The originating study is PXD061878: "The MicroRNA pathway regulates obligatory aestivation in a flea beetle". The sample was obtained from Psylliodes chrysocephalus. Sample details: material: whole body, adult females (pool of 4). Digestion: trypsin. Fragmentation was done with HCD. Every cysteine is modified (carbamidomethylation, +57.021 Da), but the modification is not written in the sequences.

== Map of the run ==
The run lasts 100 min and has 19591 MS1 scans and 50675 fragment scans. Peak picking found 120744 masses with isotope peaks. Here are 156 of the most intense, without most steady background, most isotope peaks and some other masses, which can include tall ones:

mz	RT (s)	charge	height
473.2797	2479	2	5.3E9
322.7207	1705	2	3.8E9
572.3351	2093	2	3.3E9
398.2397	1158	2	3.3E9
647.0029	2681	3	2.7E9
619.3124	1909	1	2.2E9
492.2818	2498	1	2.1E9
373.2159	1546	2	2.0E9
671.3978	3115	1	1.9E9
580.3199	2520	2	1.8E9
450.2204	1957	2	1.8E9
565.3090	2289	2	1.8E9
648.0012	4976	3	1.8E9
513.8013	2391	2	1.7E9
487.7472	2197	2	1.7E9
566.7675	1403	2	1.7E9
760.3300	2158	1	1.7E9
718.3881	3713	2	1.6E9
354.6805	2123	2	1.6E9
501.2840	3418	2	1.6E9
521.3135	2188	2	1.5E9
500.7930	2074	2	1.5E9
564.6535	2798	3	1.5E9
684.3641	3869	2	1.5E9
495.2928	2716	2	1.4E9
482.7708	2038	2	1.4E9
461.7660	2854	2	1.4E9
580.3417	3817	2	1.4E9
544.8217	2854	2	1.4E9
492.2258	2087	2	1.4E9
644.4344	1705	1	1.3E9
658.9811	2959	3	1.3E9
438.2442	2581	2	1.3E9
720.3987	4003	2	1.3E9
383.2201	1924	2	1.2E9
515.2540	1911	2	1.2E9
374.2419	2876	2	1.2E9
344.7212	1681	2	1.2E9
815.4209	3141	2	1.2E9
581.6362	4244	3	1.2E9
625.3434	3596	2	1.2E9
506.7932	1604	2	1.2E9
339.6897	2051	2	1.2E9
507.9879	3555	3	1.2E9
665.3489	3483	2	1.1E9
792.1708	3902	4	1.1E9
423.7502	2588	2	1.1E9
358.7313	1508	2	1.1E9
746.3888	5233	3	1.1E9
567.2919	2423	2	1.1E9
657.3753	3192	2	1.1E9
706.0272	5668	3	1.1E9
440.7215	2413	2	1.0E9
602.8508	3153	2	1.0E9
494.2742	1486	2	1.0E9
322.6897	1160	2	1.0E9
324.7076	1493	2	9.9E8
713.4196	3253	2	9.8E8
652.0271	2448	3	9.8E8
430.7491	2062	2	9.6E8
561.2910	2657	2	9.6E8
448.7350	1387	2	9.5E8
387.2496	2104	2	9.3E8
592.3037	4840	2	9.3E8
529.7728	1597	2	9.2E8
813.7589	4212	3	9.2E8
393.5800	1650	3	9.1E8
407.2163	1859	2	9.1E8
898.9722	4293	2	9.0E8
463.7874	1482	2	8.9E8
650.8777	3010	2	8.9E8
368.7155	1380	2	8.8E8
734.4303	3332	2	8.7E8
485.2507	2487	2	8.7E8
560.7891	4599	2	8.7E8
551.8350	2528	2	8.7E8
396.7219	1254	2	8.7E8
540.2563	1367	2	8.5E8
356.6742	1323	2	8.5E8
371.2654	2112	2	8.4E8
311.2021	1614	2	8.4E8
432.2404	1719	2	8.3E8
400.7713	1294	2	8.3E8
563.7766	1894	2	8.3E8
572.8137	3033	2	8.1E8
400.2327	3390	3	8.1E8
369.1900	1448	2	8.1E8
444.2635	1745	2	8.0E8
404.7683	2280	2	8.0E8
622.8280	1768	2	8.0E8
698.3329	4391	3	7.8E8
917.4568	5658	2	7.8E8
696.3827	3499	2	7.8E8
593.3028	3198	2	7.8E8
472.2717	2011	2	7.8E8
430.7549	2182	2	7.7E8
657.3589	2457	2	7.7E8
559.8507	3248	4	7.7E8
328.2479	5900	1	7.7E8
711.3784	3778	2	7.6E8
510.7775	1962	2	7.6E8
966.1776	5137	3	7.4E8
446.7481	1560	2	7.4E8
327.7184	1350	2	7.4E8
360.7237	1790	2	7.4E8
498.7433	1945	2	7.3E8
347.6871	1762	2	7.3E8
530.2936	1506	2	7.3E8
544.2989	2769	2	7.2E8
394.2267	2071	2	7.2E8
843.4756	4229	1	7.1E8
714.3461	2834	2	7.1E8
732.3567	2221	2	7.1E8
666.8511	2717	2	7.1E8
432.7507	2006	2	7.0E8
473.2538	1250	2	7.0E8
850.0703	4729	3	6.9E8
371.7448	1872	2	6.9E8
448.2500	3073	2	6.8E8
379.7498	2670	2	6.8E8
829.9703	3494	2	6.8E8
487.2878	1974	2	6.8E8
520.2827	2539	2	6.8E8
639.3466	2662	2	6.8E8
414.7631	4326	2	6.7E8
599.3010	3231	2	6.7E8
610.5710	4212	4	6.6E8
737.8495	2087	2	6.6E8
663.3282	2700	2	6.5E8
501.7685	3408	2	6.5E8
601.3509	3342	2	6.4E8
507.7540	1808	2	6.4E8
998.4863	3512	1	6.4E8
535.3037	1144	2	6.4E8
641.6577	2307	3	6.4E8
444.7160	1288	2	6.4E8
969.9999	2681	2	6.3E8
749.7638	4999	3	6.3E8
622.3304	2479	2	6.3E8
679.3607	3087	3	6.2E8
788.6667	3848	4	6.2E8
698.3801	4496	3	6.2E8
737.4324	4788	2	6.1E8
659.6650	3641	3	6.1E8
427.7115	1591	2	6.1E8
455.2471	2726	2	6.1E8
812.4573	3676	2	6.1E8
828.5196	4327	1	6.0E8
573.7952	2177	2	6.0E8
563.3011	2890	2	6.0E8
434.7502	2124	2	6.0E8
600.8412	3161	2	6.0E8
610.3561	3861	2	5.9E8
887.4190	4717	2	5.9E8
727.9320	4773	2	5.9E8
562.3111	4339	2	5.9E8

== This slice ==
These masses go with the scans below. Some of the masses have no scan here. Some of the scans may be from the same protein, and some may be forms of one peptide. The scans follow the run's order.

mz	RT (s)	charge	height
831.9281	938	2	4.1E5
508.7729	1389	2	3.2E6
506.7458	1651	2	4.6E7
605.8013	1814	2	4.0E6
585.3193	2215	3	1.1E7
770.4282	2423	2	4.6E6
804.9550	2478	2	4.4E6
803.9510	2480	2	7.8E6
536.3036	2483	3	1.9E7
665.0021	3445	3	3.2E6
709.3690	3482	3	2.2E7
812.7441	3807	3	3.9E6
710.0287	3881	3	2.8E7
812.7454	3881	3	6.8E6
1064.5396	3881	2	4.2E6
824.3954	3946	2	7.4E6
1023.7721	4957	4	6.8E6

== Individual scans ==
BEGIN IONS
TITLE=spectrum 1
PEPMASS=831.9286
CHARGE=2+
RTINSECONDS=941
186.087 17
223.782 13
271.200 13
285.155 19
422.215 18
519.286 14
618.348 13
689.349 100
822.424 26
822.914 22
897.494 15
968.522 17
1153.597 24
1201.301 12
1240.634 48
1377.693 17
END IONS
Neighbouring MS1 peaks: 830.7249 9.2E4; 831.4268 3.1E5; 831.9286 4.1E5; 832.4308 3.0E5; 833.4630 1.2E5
Hits: {"NAVHSGQAAAHVSVSAR selected as M+1": "very high, 99%"}
From: Inter-alpha-trypsin inhibitor heavy chain H4-like (PSYICH_LOCUS13142, A0A9P0D8H6)
Annotated peaks:
- 186.087: b2
- 285.155: b3
- 422.215: b4
- 519.286: y5
- 618.348: y6
- 689.349: y14^2+
- 822.424: prec-H2O^2+
- 822.914: prec-NH3^2+
- 897.494: y9
- 968.522: y10
- 1153.597: y12
- 1240.634: y13
- 1377.693: y14

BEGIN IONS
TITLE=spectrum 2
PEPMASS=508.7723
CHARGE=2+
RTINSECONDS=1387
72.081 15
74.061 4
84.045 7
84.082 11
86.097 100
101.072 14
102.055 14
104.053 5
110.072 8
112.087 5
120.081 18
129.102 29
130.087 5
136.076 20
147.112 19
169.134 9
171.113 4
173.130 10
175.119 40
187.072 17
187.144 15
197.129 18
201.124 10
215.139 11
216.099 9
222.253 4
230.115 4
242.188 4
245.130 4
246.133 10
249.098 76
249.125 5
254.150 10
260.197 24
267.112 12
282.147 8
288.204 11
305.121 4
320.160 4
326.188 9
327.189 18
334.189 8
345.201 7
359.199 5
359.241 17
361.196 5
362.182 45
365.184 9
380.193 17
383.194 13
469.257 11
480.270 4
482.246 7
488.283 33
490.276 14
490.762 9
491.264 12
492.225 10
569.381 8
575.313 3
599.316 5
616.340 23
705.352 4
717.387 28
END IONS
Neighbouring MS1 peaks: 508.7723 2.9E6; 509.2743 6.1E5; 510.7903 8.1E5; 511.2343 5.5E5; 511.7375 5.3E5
Hits: {"EGLTQEALR": "very high, 99%"}
From: Inter-alpha-trypsin inhibitor heavy chain H4-like (PSYICH_LOCUS13142, A0A9P0D8H6)
Annotated peaks:
- 74.061: immonium T
- 84.045: immonium E-H2O
- 86.097: immonium L/I
- 101.072: immonium Q
- 102.055: a1
- 112.087: immonium R-NH3
- 175.119: y1
- 187.072: b2
- 282.147: b3-H2O
- 288.204: y2
- 359.199: y6^2+
- 359.241: y3
- 383.194: b4-H2O
- 488.283: y4
- 599.316: y5-NH3
- 616.340: y5
- 717.387: y6

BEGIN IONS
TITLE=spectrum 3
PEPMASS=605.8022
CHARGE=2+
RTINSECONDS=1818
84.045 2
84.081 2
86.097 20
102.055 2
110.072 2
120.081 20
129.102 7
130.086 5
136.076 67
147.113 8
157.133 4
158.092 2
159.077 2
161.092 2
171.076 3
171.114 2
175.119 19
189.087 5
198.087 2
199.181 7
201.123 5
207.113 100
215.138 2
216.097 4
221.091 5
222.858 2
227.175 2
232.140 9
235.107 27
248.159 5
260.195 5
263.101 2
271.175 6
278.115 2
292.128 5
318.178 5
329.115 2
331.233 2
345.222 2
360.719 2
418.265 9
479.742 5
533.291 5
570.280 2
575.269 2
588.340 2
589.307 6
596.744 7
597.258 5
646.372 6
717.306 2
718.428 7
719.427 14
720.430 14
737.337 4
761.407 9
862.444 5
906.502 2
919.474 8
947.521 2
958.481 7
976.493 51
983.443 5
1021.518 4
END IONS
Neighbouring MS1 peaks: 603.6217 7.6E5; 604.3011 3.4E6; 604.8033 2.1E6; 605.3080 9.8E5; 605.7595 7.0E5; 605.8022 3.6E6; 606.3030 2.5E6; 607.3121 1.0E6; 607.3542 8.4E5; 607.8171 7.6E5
Hits: {"AYGGTDIDSALK": "very high, 99%"}
From: Inter-alpha-trypsin inhibitor heavy chain H4-like (PSYICH_LOCUS13142, A0A9P0D8H6)
Annotated peaks:
- 84.081: immonium K-NH3
- 86.097: immonium L/I
- 129.102: y1-H2O
- 130.086: y1-NH3
- 136.076: immonium Y
- 147.113: y1
- 159.077: GT internal
- 198.087: GGT-H2O internal
- 207.113: a2
- 216.097: GGT internal
- 221.091: YG internal
- 235.107: b2
- 260.195: y2
- 278.115: YGG internal
- 292.128: b3
- 331.233: y3
- 418.265: y4
- 479.742: y10-H2O^2+
- 533.291: y5
- 570.280: y11^2+
- 646.372: y6
- 761.407: y7
- 862.444: y8
- 919.474: y9
- 958.481: y10-H2O
- 976.493: y10

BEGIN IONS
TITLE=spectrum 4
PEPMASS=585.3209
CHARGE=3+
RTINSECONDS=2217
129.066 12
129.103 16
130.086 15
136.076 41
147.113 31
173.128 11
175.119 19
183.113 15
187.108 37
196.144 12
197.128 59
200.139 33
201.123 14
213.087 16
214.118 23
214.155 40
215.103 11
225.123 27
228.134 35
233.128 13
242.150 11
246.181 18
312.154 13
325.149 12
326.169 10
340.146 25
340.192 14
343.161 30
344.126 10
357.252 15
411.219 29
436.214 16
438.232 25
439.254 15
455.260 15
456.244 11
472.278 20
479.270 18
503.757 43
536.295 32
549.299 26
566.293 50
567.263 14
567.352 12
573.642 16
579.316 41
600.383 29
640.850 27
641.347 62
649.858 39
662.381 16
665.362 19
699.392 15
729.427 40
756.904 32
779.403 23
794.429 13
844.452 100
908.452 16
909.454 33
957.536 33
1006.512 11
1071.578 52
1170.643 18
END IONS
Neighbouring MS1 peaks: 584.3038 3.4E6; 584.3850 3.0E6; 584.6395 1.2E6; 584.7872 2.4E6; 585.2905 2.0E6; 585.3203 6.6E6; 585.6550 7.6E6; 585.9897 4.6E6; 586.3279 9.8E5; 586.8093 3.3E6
Hits: {"QLDVQVNIDESRPLK": "very high, 99%"}
From: Inter-alpha-trypsin inhibitor heavy chain H4-like (PSYICH_LOCUS13142, A0A9P0D8H6)
Annotated peaks:
- 129.103: y1-H2O
- 130.086: y1-NH3
- 147.113: y1
- 187.108: DV-CO internal
- 200.139: VQ-CO internal
- 214.118: VN internal
- 214.155: a2
- 215.103: DV internal
- 225.123: b2-NH3
- 228.134: VQ internal
- 242.150: b2
- 340.146: b3-NH3
- 343.161: DVQ internal
- 357.252: y3
- 438.232: b4-H2O
- 455.260: QVNI internal
- 456.244: b4
- 479.270: y8^2+
- 536.295: y9^2+
- 566.293: b5-H2O
- 579.316: prec-H2O^3+
- 600.383: y5
- 640.850: y11-H2O^2+
- 641.347: y11-NH3^2+
- 649.858: y11^2+
- 665.362: b6-H2O
- 699.392: y12^2+
- 729.427: y6
- 756.904: y13^2+
- 779.403: b7-H2O
- 844.452: y7
- 957.536: y8
- 1071.578: y9
- 1170.643: y10
Further peaks fit a co-eluting peptide: YPDMILSSSR (2+, m/z 584.79): y1 175.119, y4 436.214, y5 549.299, y6 662.381, y8 908.452

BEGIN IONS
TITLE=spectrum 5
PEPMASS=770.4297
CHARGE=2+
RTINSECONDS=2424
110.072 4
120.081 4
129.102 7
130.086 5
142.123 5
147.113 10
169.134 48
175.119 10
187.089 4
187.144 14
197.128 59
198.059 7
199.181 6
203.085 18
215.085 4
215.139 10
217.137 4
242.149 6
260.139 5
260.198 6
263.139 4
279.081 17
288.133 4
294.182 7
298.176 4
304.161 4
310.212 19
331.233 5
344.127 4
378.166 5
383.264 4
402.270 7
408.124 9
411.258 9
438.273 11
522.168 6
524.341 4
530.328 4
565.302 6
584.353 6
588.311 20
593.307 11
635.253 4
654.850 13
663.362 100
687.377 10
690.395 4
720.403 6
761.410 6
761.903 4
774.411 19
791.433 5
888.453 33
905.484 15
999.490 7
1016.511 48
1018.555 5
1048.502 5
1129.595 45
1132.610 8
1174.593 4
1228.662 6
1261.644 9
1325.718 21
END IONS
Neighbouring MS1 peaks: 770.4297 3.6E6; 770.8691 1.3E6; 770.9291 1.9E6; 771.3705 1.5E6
Hits: {"LTPVIQNSVGNLER": "very high, 99%"}
From: Inter-alpha-trypsin inhibitor heavy chain H4-like (PSYICH_LOCUS13142, A0A9P0D8H6)
Annotated peaks:
- 175.119: y1
- 187.144: a2
- 197.128: b2-H2O
- 215.139: b2
- 242.149: IQ internal
- 294.182: b3-H2O
- 298.176: TPV internal
- 304.161: y2
- 310.212: PVI internal
- 383.264: a4
- 411.258: b4
- 438.273: PVIQ internal
- 524.341: b5
- 565.302: y10^2+
- 588.311: y5
- 654.850: y12-NH3^2+
- 663.362: y12^2+
- 687.377: y6
- 774.411: y7
- 888.453: y8
- 999.490: y9-NH3
- 1016.511: y9
- 1129.595: y10
- 1228.662: y11
- 1325.718: y12
Further peaks fit a co-eluting peptide: M(ox)MENINNFQAAIK (2+, m/z 770.37): y1 147.113, y2 260.198, b2 279.081, y3 331.233, y4 402.270, b3 408.124, b4 522.168, y5 530.328, b5 635.253, y8 905.484, y10 1132.610, y11 1261.644

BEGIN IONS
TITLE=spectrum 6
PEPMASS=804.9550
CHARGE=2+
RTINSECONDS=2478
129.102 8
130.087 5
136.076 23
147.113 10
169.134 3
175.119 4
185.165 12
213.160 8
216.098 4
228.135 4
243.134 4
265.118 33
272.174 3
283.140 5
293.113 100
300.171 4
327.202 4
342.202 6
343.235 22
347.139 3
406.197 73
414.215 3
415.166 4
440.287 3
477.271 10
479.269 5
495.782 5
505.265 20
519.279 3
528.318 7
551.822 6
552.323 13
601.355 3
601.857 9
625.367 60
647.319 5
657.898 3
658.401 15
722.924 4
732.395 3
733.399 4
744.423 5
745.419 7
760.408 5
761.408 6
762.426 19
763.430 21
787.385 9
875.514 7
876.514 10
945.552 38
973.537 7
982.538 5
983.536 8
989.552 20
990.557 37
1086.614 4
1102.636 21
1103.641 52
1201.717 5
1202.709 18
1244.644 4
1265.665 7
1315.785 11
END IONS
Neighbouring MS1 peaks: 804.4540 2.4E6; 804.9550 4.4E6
Hits: {"YELVINIHPGQPVK selected as M+2": "very high, 99%"}
From: Inter-alpha-trypsin inhibitor heavy chain H4-like (PSYICH_LOCUS13142, A0A9P0D8H6)
Annotated peaks:
- 129.102: y1-H2O
- 130.087: y1-NH3
- 136.076: immonium Y
- 147.113: y1
- 185.165: LV-CO internal
- 213.160: LV internal
- 228.135: IN internal
- 243.134: EL internal
- 265.118: a2
- 283.140: PGQ internal
- 293.113: b2
- 327.202: VIN internal
- 342.202: ELV internal
- 343.235: y3
- 406.197: b3
- 440.287: LVIN internal
- 477.271: a4
- 505.265: b4
- 528.318: y5
- 551.822: y10^2+
- 552.323: y10^2+ isotope
- 601.355: y11^2+
- 601.857: y11^2+ isotope
- 625.367: y6
- 657.898: y12^2+
- 658.401: y12^2+ isotope
- 732.395: b6
- 733.399: b6 isotope
- 762.426: y7
- 763.430: y7 isotope
- 875.514: y8
- 876.514: y8 isotope
- 982.538: b8
- 983.536: b8 isotope
- 989.552: y9
- 990.557: y9 isotope
- 1102.636: y10
- 1103.641: y10 isotope

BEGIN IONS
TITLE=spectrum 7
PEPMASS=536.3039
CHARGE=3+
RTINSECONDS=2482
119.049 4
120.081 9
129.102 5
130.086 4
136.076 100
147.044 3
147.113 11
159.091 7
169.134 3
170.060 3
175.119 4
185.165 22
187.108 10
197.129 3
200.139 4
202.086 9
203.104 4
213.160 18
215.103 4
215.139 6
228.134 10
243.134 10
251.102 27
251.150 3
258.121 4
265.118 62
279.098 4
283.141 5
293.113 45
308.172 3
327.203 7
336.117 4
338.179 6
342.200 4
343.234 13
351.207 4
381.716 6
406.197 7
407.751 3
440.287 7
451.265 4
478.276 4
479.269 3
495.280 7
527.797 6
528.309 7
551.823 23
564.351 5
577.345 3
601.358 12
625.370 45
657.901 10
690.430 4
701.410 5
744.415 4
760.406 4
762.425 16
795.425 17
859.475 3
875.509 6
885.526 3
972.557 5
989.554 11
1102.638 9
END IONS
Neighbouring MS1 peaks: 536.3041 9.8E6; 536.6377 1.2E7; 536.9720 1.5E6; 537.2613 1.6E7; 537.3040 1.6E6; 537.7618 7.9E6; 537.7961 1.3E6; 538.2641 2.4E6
Hits: {"YELVINIHPGQPVK": "very high, 99%"}
From: Inter-alpha-trypsin inhibitor heavy chain H4-like (PSYICH_LOCUS13142, A0A9P0D8H6)
Annotated peaks:
- 129.102: y1-H2O
- 130.086: y1-NH3
- 136.076: immonium Y
- 147.113: y1
- 169.134: PV-CO internal
- 185.165: LV-CO internal
- 197.129: PV internal
- 200.139: IN-CO internal
- 213.160: LV internal
- 215.139: EL-CO internal
- 228.134: IN internal
- 243.134: EL internal
- 251.150: IH internal
- 265.118: a2
- 283.141: PGQ internal
- 293.113: b2
- 327.203: VIN internal
- 342.200: ELV internal
- 343.234: y3
- 381.716: y7^2+
- 406.197: b3
- 440.287: LVIN internal
- 478.276: INIH internal
- 495.280: y9^2+
- 528.309: y5
- 551.823: y10^2+
- 601.358: y11^2+
- 625.370: y6
- 657.901: y12^2+
- 762.425: y7
- 875.509: y8
- 989.554: y9
- 1102.638: y10

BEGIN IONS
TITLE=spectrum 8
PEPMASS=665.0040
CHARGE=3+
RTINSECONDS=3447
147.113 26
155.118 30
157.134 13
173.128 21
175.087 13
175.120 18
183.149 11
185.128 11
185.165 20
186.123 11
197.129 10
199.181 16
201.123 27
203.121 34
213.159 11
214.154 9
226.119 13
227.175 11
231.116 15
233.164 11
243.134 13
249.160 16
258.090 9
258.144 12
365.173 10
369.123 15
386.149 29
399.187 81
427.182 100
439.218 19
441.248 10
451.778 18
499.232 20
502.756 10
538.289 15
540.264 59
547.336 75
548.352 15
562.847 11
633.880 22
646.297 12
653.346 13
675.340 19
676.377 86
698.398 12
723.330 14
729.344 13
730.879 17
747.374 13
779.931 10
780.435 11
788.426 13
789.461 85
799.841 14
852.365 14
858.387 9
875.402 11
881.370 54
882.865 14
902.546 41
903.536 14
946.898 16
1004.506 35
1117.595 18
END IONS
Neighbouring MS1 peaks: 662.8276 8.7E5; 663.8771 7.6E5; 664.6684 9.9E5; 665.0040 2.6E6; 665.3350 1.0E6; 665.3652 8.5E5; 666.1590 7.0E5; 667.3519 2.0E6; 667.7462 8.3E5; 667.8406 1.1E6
Hits: {"CPQIFTQLTDLHVYEK selected as M+1": "very high, 99%"}
From: Inter-alpha-trypsin inhibitor heavy chain H4-like (PSYICH_LOCUS13142, A0A9P0D8H6)
Annotated peaks:
- 147.113: y1
- 258.090: b2
- 258.144: y2-H2O
- 369.123: b3-NH3
- 386.149: b3
- 439.218: y3
- 499.232: b4
- 502.756: y8^2+
- 538.289: y4
- 646.297: b5
- 675.340: y5
- 729.344: b6-H2O
- 747.374: y12^2+
- 788.426: y6
- 858.387: b7-NH3
- 875.402: b7
- 1004.506: y8
- 1117.595: y9

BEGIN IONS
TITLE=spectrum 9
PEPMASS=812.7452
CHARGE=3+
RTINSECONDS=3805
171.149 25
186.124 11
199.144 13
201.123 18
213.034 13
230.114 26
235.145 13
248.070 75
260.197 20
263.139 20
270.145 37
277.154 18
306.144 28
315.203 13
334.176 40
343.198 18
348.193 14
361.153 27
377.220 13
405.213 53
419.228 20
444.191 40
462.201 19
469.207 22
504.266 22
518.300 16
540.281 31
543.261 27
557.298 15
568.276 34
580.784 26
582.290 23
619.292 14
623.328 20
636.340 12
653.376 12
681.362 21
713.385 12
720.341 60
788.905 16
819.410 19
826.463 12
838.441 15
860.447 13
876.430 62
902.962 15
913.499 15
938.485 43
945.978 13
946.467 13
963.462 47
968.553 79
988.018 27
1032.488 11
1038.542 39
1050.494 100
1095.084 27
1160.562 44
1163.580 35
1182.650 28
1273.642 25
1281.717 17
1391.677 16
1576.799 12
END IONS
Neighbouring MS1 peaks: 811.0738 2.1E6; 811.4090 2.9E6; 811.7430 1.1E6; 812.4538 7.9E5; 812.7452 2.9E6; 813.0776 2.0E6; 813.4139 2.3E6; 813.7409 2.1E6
Hits: {"SCLTVAEVGKDILSSGVTDDEIK": "low, 50%", "SCLTVAEVGKDILSSGVTDDELK": "low, 50%"}
Mass alone cannot separate the I and L versions.
From: Saposin B-type domain-containing protein (PSYICH_LOCUS3014, A0A9P0G9G7)
Annotated peaks (top candidate):
- 186.124: GK internal
- 201.123: TV internal
- 248.070: b2
- 260.197: y2
- 361.153: b3
- 444.191: b4-H2O
- 462.201: b4
- 504.266: y4
- 543.261: b5-H2O
- 580.784: b11^2+
- 582.290: y11^2+
- 619.292: y5
- 720.341: y6
- 788.905: y15^2+
- 819.410: y7
- 838.441: y16^2+
- 876.430: y8
- 902.962: y17^2+
- 938.485: y18^2+
- 963.462: y9
- 988.018: y19^2+
- 1032.488: y10-H2O
- 1038.542: y20^2+
- 1050.494: y10
- 1095.084: y21^2+
- 1160.562: b11
- 1163.580: y11
- 1273.642: b12
- 1391.677: y13
- 1576.799: y15

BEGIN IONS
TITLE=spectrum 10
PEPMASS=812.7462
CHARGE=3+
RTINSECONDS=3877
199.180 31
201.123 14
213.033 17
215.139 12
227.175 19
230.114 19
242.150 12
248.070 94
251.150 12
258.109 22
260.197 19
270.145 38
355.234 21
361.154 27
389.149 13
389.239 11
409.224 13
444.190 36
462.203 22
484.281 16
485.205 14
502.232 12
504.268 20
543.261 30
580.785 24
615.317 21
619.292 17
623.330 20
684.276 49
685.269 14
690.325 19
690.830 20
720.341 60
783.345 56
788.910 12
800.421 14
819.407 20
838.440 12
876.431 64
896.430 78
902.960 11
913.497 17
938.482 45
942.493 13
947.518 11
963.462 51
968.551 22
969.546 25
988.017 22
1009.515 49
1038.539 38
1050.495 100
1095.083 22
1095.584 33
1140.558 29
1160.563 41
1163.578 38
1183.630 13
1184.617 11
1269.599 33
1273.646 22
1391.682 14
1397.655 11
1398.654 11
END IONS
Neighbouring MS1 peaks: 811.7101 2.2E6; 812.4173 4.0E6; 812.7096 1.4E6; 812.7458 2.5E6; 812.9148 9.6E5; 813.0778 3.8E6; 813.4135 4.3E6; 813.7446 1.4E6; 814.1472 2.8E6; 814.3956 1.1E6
Hits: {"SCLTVAEVGKDILSSGVTDDEIK": "low, 50%", "SCLTVAEVGKDILSSGVTDDELK": "low, 50%"}
Mass alone cannot separate the I and L versions.
From: Saposin B-type domain-containing protein (PSYICH_LOCUS3014, A0A9P0G9G7)
Annotated peaks (top candidate):
- 199.180: IL-CO internal
- 201.123: TV internal
- 215.139: LT internal
- 227.175: IL internal
- 248.070: b2
- 260.197: y2
- 361.154: b3
- 389.239: y3
- 444.190: b4-H2O
- 462.203: b4
- 504.268: y4
- 543.261: b5-H2O
- 580.785: b11^2+
- 619.292: y5
- 720.341: y6
- 788.910: y15^2+
- 819.407: y7
- 838.440: y16^2+
- 876.431: y8
- 902.960: y17^2+
- 938.482: y18^2+
- 963.462: y9
- 988.017: y19^2+
- 1038.539: y20^2+
- 1050.495: y10
- 1095.083: y21^2+
- 1095.584: y21^2+ isotope
- 1160.563: b11
- 1163.578: y11
- 1273.646: b12
- 1391.682: y13

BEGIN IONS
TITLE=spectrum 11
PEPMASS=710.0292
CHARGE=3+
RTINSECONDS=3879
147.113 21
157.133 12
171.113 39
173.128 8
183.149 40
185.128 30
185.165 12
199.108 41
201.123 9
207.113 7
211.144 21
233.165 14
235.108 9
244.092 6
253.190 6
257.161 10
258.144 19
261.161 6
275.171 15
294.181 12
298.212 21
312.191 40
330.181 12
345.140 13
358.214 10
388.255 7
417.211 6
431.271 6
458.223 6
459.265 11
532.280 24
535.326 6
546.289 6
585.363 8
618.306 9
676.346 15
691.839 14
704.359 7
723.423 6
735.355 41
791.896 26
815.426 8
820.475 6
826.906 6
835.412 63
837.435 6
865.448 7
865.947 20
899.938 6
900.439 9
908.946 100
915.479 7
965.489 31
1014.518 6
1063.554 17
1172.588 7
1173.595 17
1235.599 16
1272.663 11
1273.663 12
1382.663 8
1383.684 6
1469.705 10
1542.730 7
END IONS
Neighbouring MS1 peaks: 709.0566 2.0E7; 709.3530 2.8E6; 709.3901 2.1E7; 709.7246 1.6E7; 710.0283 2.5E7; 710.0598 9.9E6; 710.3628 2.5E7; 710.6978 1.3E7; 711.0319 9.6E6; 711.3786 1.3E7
Hits: {"TPIFSLSFGDGADREFLQK": "very high, 99%"}
From: Inter-alpha-trypsin inhibitor heavy chain H4-like (PSYICH_LOCUS13142, A0A9P0D8H6)
Annotated peaks:
- 147.113: y1
- 171.113: a2
- 173.128: SL-CO internal
- 183.149: PI-CO internal
- 199.108: b2
- 201.123: SL internal
- 207.113: FS-CO internal
- 211.144: PI internal
- 233.165: IF-CO internal
- 235.108: FS internal
- 244.092: DGA internal
- 257.161: y2-H2O
- 258.144: y2-NH3
- 261.161: IF internal
- 275.171: y2
- 294.181: b3-H2O
- 312.191: b3
- 358.214: PIF internal
- 388.255: y3
- 459.265: b4
- 532.280: y9^2+
- 535.326: y4
- 546.289: b5
- 618.306: y11^2+
- 676.346: y18^3+
- 691.839: y12^2+
- 704.359: prec-NH3^3+
- 735.355: y13^2+
- 791.896: y14^2+
- 820.475: y6
- 826.906: y15-NH3^2+
- 835.412: y15^2+
- 899.938: y16-H2O^2+
- 900.439: y16-NH3^2+
- 908.946: y16^2+
- 965.489: y17^2+
- 1063.554: y9
- 1235.599: y11
- 1382.663: y12
- 1469.705: y13

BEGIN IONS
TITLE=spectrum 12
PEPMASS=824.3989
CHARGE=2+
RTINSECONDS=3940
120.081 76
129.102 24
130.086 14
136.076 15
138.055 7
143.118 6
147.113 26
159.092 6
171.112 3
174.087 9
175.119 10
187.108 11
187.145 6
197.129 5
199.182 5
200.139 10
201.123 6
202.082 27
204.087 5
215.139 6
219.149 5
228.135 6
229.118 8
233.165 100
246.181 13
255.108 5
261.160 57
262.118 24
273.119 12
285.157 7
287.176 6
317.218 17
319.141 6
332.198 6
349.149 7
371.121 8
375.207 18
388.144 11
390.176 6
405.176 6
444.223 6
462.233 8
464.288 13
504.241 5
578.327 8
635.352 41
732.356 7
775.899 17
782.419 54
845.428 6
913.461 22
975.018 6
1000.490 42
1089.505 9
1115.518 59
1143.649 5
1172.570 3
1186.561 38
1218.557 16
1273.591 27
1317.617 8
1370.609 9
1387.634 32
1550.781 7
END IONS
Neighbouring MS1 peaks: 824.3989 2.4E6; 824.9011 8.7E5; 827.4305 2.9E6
Hits: {"LFNSADSMFGNFAVK": "very high, 99%"}
From: Uncharacterized protein (PSYICH_LOCUS6086, A0A9P0G9I3)
Annotated peaks:
- 120.081: immonium F
- 129.102: y1-H2O
- 130.086: y1-NH3
- 143.118: AV-CO internal
- 147.113: y1
- 171.112: AV internal
- 174.087: NS-CO internal
- 202.082: NS internal
- 233.165: a2
- 246.181: y2
- 255.108: NSA-H2O internal
- 261.160: b2
- 262.118: FN internal
- 273.119: NSA internal
- 317.218: y3
- 319.141: FGN internal
- 349.149: FNS internal
- 375.207: b3
- 388.144: NSAD internal
- 390.176: GNFA internal
- 444.223: b4-H2O
- 462.233: b4
- 464.288: y4
- 578.327: y5
- 635.352: y6
- 782.419: y7
- 913.461: y8
- 1000.490: y9
- 1115.518: y10
- 1186.561: y11
- 1273.591: y12
- 1370.609: y13-NH3
- 1387.634: y13

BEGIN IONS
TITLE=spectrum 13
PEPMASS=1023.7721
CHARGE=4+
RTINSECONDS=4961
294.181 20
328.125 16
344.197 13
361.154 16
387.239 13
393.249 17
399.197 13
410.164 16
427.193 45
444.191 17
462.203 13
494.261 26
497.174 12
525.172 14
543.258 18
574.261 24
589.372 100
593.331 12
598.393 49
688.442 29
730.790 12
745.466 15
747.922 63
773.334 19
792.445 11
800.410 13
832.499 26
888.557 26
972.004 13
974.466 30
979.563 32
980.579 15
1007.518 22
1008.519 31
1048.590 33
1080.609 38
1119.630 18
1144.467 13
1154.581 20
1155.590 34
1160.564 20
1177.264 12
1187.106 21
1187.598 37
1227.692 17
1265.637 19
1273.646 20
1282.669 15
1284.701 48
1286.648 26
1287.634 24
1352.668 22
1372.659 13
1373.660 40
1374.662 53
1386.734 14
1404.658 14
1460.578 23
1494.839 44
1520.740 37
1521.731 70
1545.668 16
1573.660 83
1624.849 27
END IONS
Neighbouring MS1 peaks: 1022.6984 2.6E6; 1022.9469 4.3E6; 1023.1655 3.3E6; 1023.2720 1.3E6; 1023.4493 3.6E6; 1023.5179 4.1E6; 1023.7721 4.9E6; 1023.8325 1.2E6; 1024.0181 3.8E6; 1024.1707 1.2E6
Hits: {"SCLTVAEVGKDILSSGVTDDEIKGFGQ(deam)YACSLVPVFVK selected as M+2": "low, 45%", "SCLTVAEVGKDILSSGVTDDEIKGFGQYACSLVPVFVK selected as M+3": "low, 45%"}
Either deamidation, or the instrument picked a heavier isotope.
From: Saposin B-type domain-containing protein (PSYICH_LOCUS3014, A0A9P0G9G7)
Annotated peaks (top candidate):
- 344.197: PVF internal
- 361.154: b3
- 393.249: y3
- 444.191: b4-H2O
- 462.203: b4
- 543.258: b5-H2O
- 589.372: y5
- 688.442: y6
- 800.410: b16-H2O^2+
- 888.557: y8
- 1048.590: y9
- 1119.630: y10
- 1160.564: b11
- 1177.264: y33^3+
- 1187.598: y21^2+
- 1265.637: y23^2+
- 1273.646: b12
- 1282.669: y11
- 1352.668: y25^2+
- 1386.734: b13
- 1521.731: b29^2+

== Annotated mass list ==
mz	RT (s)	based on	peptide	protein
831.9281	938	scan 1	NAVHSGQAAAHVSVSAR selected as M+1	Inter-alpha-trypsin inhibitor heavy chain H4-like (A0A9P0D8H6)
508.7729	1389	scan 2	EGLTQEALR	Inter-alpha-trypsin inhibitor heavy chain H4-like (A0A9P0D8H6)
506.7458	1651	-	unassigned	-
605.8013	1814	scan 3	AYGGTDIDSALK	Inter-alpha-trypsin inhibitor heavy chain H4-like (A0A9P0D8H6)
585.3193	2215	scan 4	QLDVQVNIDESRPLK	Inter-alpha-trypsin inhibitor heavy chain H4-like (A0A9P0D8H6)
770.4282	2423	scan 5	LTPVIQNSVGNLER	Inter-alpha-trypsin inhibitor heavy chain H4-like (A0A9P0D8H6)
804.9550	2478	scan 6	YELVINIHPGQPVK selected as M+2	Inter-alpha-trypsin inhibitor heavy chain H4-like (A0A9P0D8H6)
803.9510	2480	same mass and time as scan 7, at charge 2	YELVINIHPGQPVK	Inter-alpha-trypsin inhibitor heavy chain H4-like (A0A9P0D8H6)
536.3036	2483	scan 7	YELVINIHPGQPVK	Inter-alpha-trypsin inhibitor heavy chain H4-like (A0A9P0D8H6)
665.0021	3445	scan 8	CPQIFTQLTDLHVYEK selected as M+1	Inter-alpha-trypsin inhibitor heavy chain H4-like (A0A9P0D8H6)
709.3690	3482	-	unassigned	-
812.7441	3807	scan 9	SCLTVAEVGKDILSSGVTDDEIK (I or L uncertain)	Saposin B-type domain-containing protein (A0A9P0G9G7)
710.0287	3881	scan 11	TPIFSLSFGDGADREFLQK	Inter-alpha-trypsin inhibitor heavy chain H4-like (A0A9P0D8H6)
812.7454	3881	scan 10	SCLTVAEVGKDILSSGVTDDEIK (I or L uncertain)	Saposin B-type domain-containing protein (A0A9P0G9G7)
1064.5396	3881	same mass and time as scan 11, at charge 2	TPIFSLSFGDGADREFLQK	Inter-alpha-trypsin inhibitor heavy chain H4-like (A0A9P0D8H6)
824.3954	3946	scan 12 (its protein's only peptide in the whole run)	LFNSADSMFGNFAVK	Uncharacterized protein (A0A9P0G9I3) (rests on one peptide)
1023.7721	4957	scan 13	SCLTVAEVGKDILSSGVTDDEIKGFGQ(deam)YACSLVPVFVK selected as M+2 (uncertain)	Saposin B-type domain-containing protein (A0A9P0G9G7)

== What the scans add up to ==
- Scans 1, 2, 3, 4, 5, 6, 7, 8 and 11: 8 peptides of Inter-alpha-trypsin inhibitor heavy chain H4-like (PSYICH_LOCUS13142, A0A9P0D8H6). These scans cover residues 130-146, 180-208, 414-425, 474-492, 581-594, 618-626 and 835-850 of its 865 residues.
- Scans 9, 10 and 13: 2 peptides of Saposin B-type domain-containing protein (PSYICH_LOCUS3014, A0A9P0G9G7). These scans cover residues 27-64 of its 99 residues.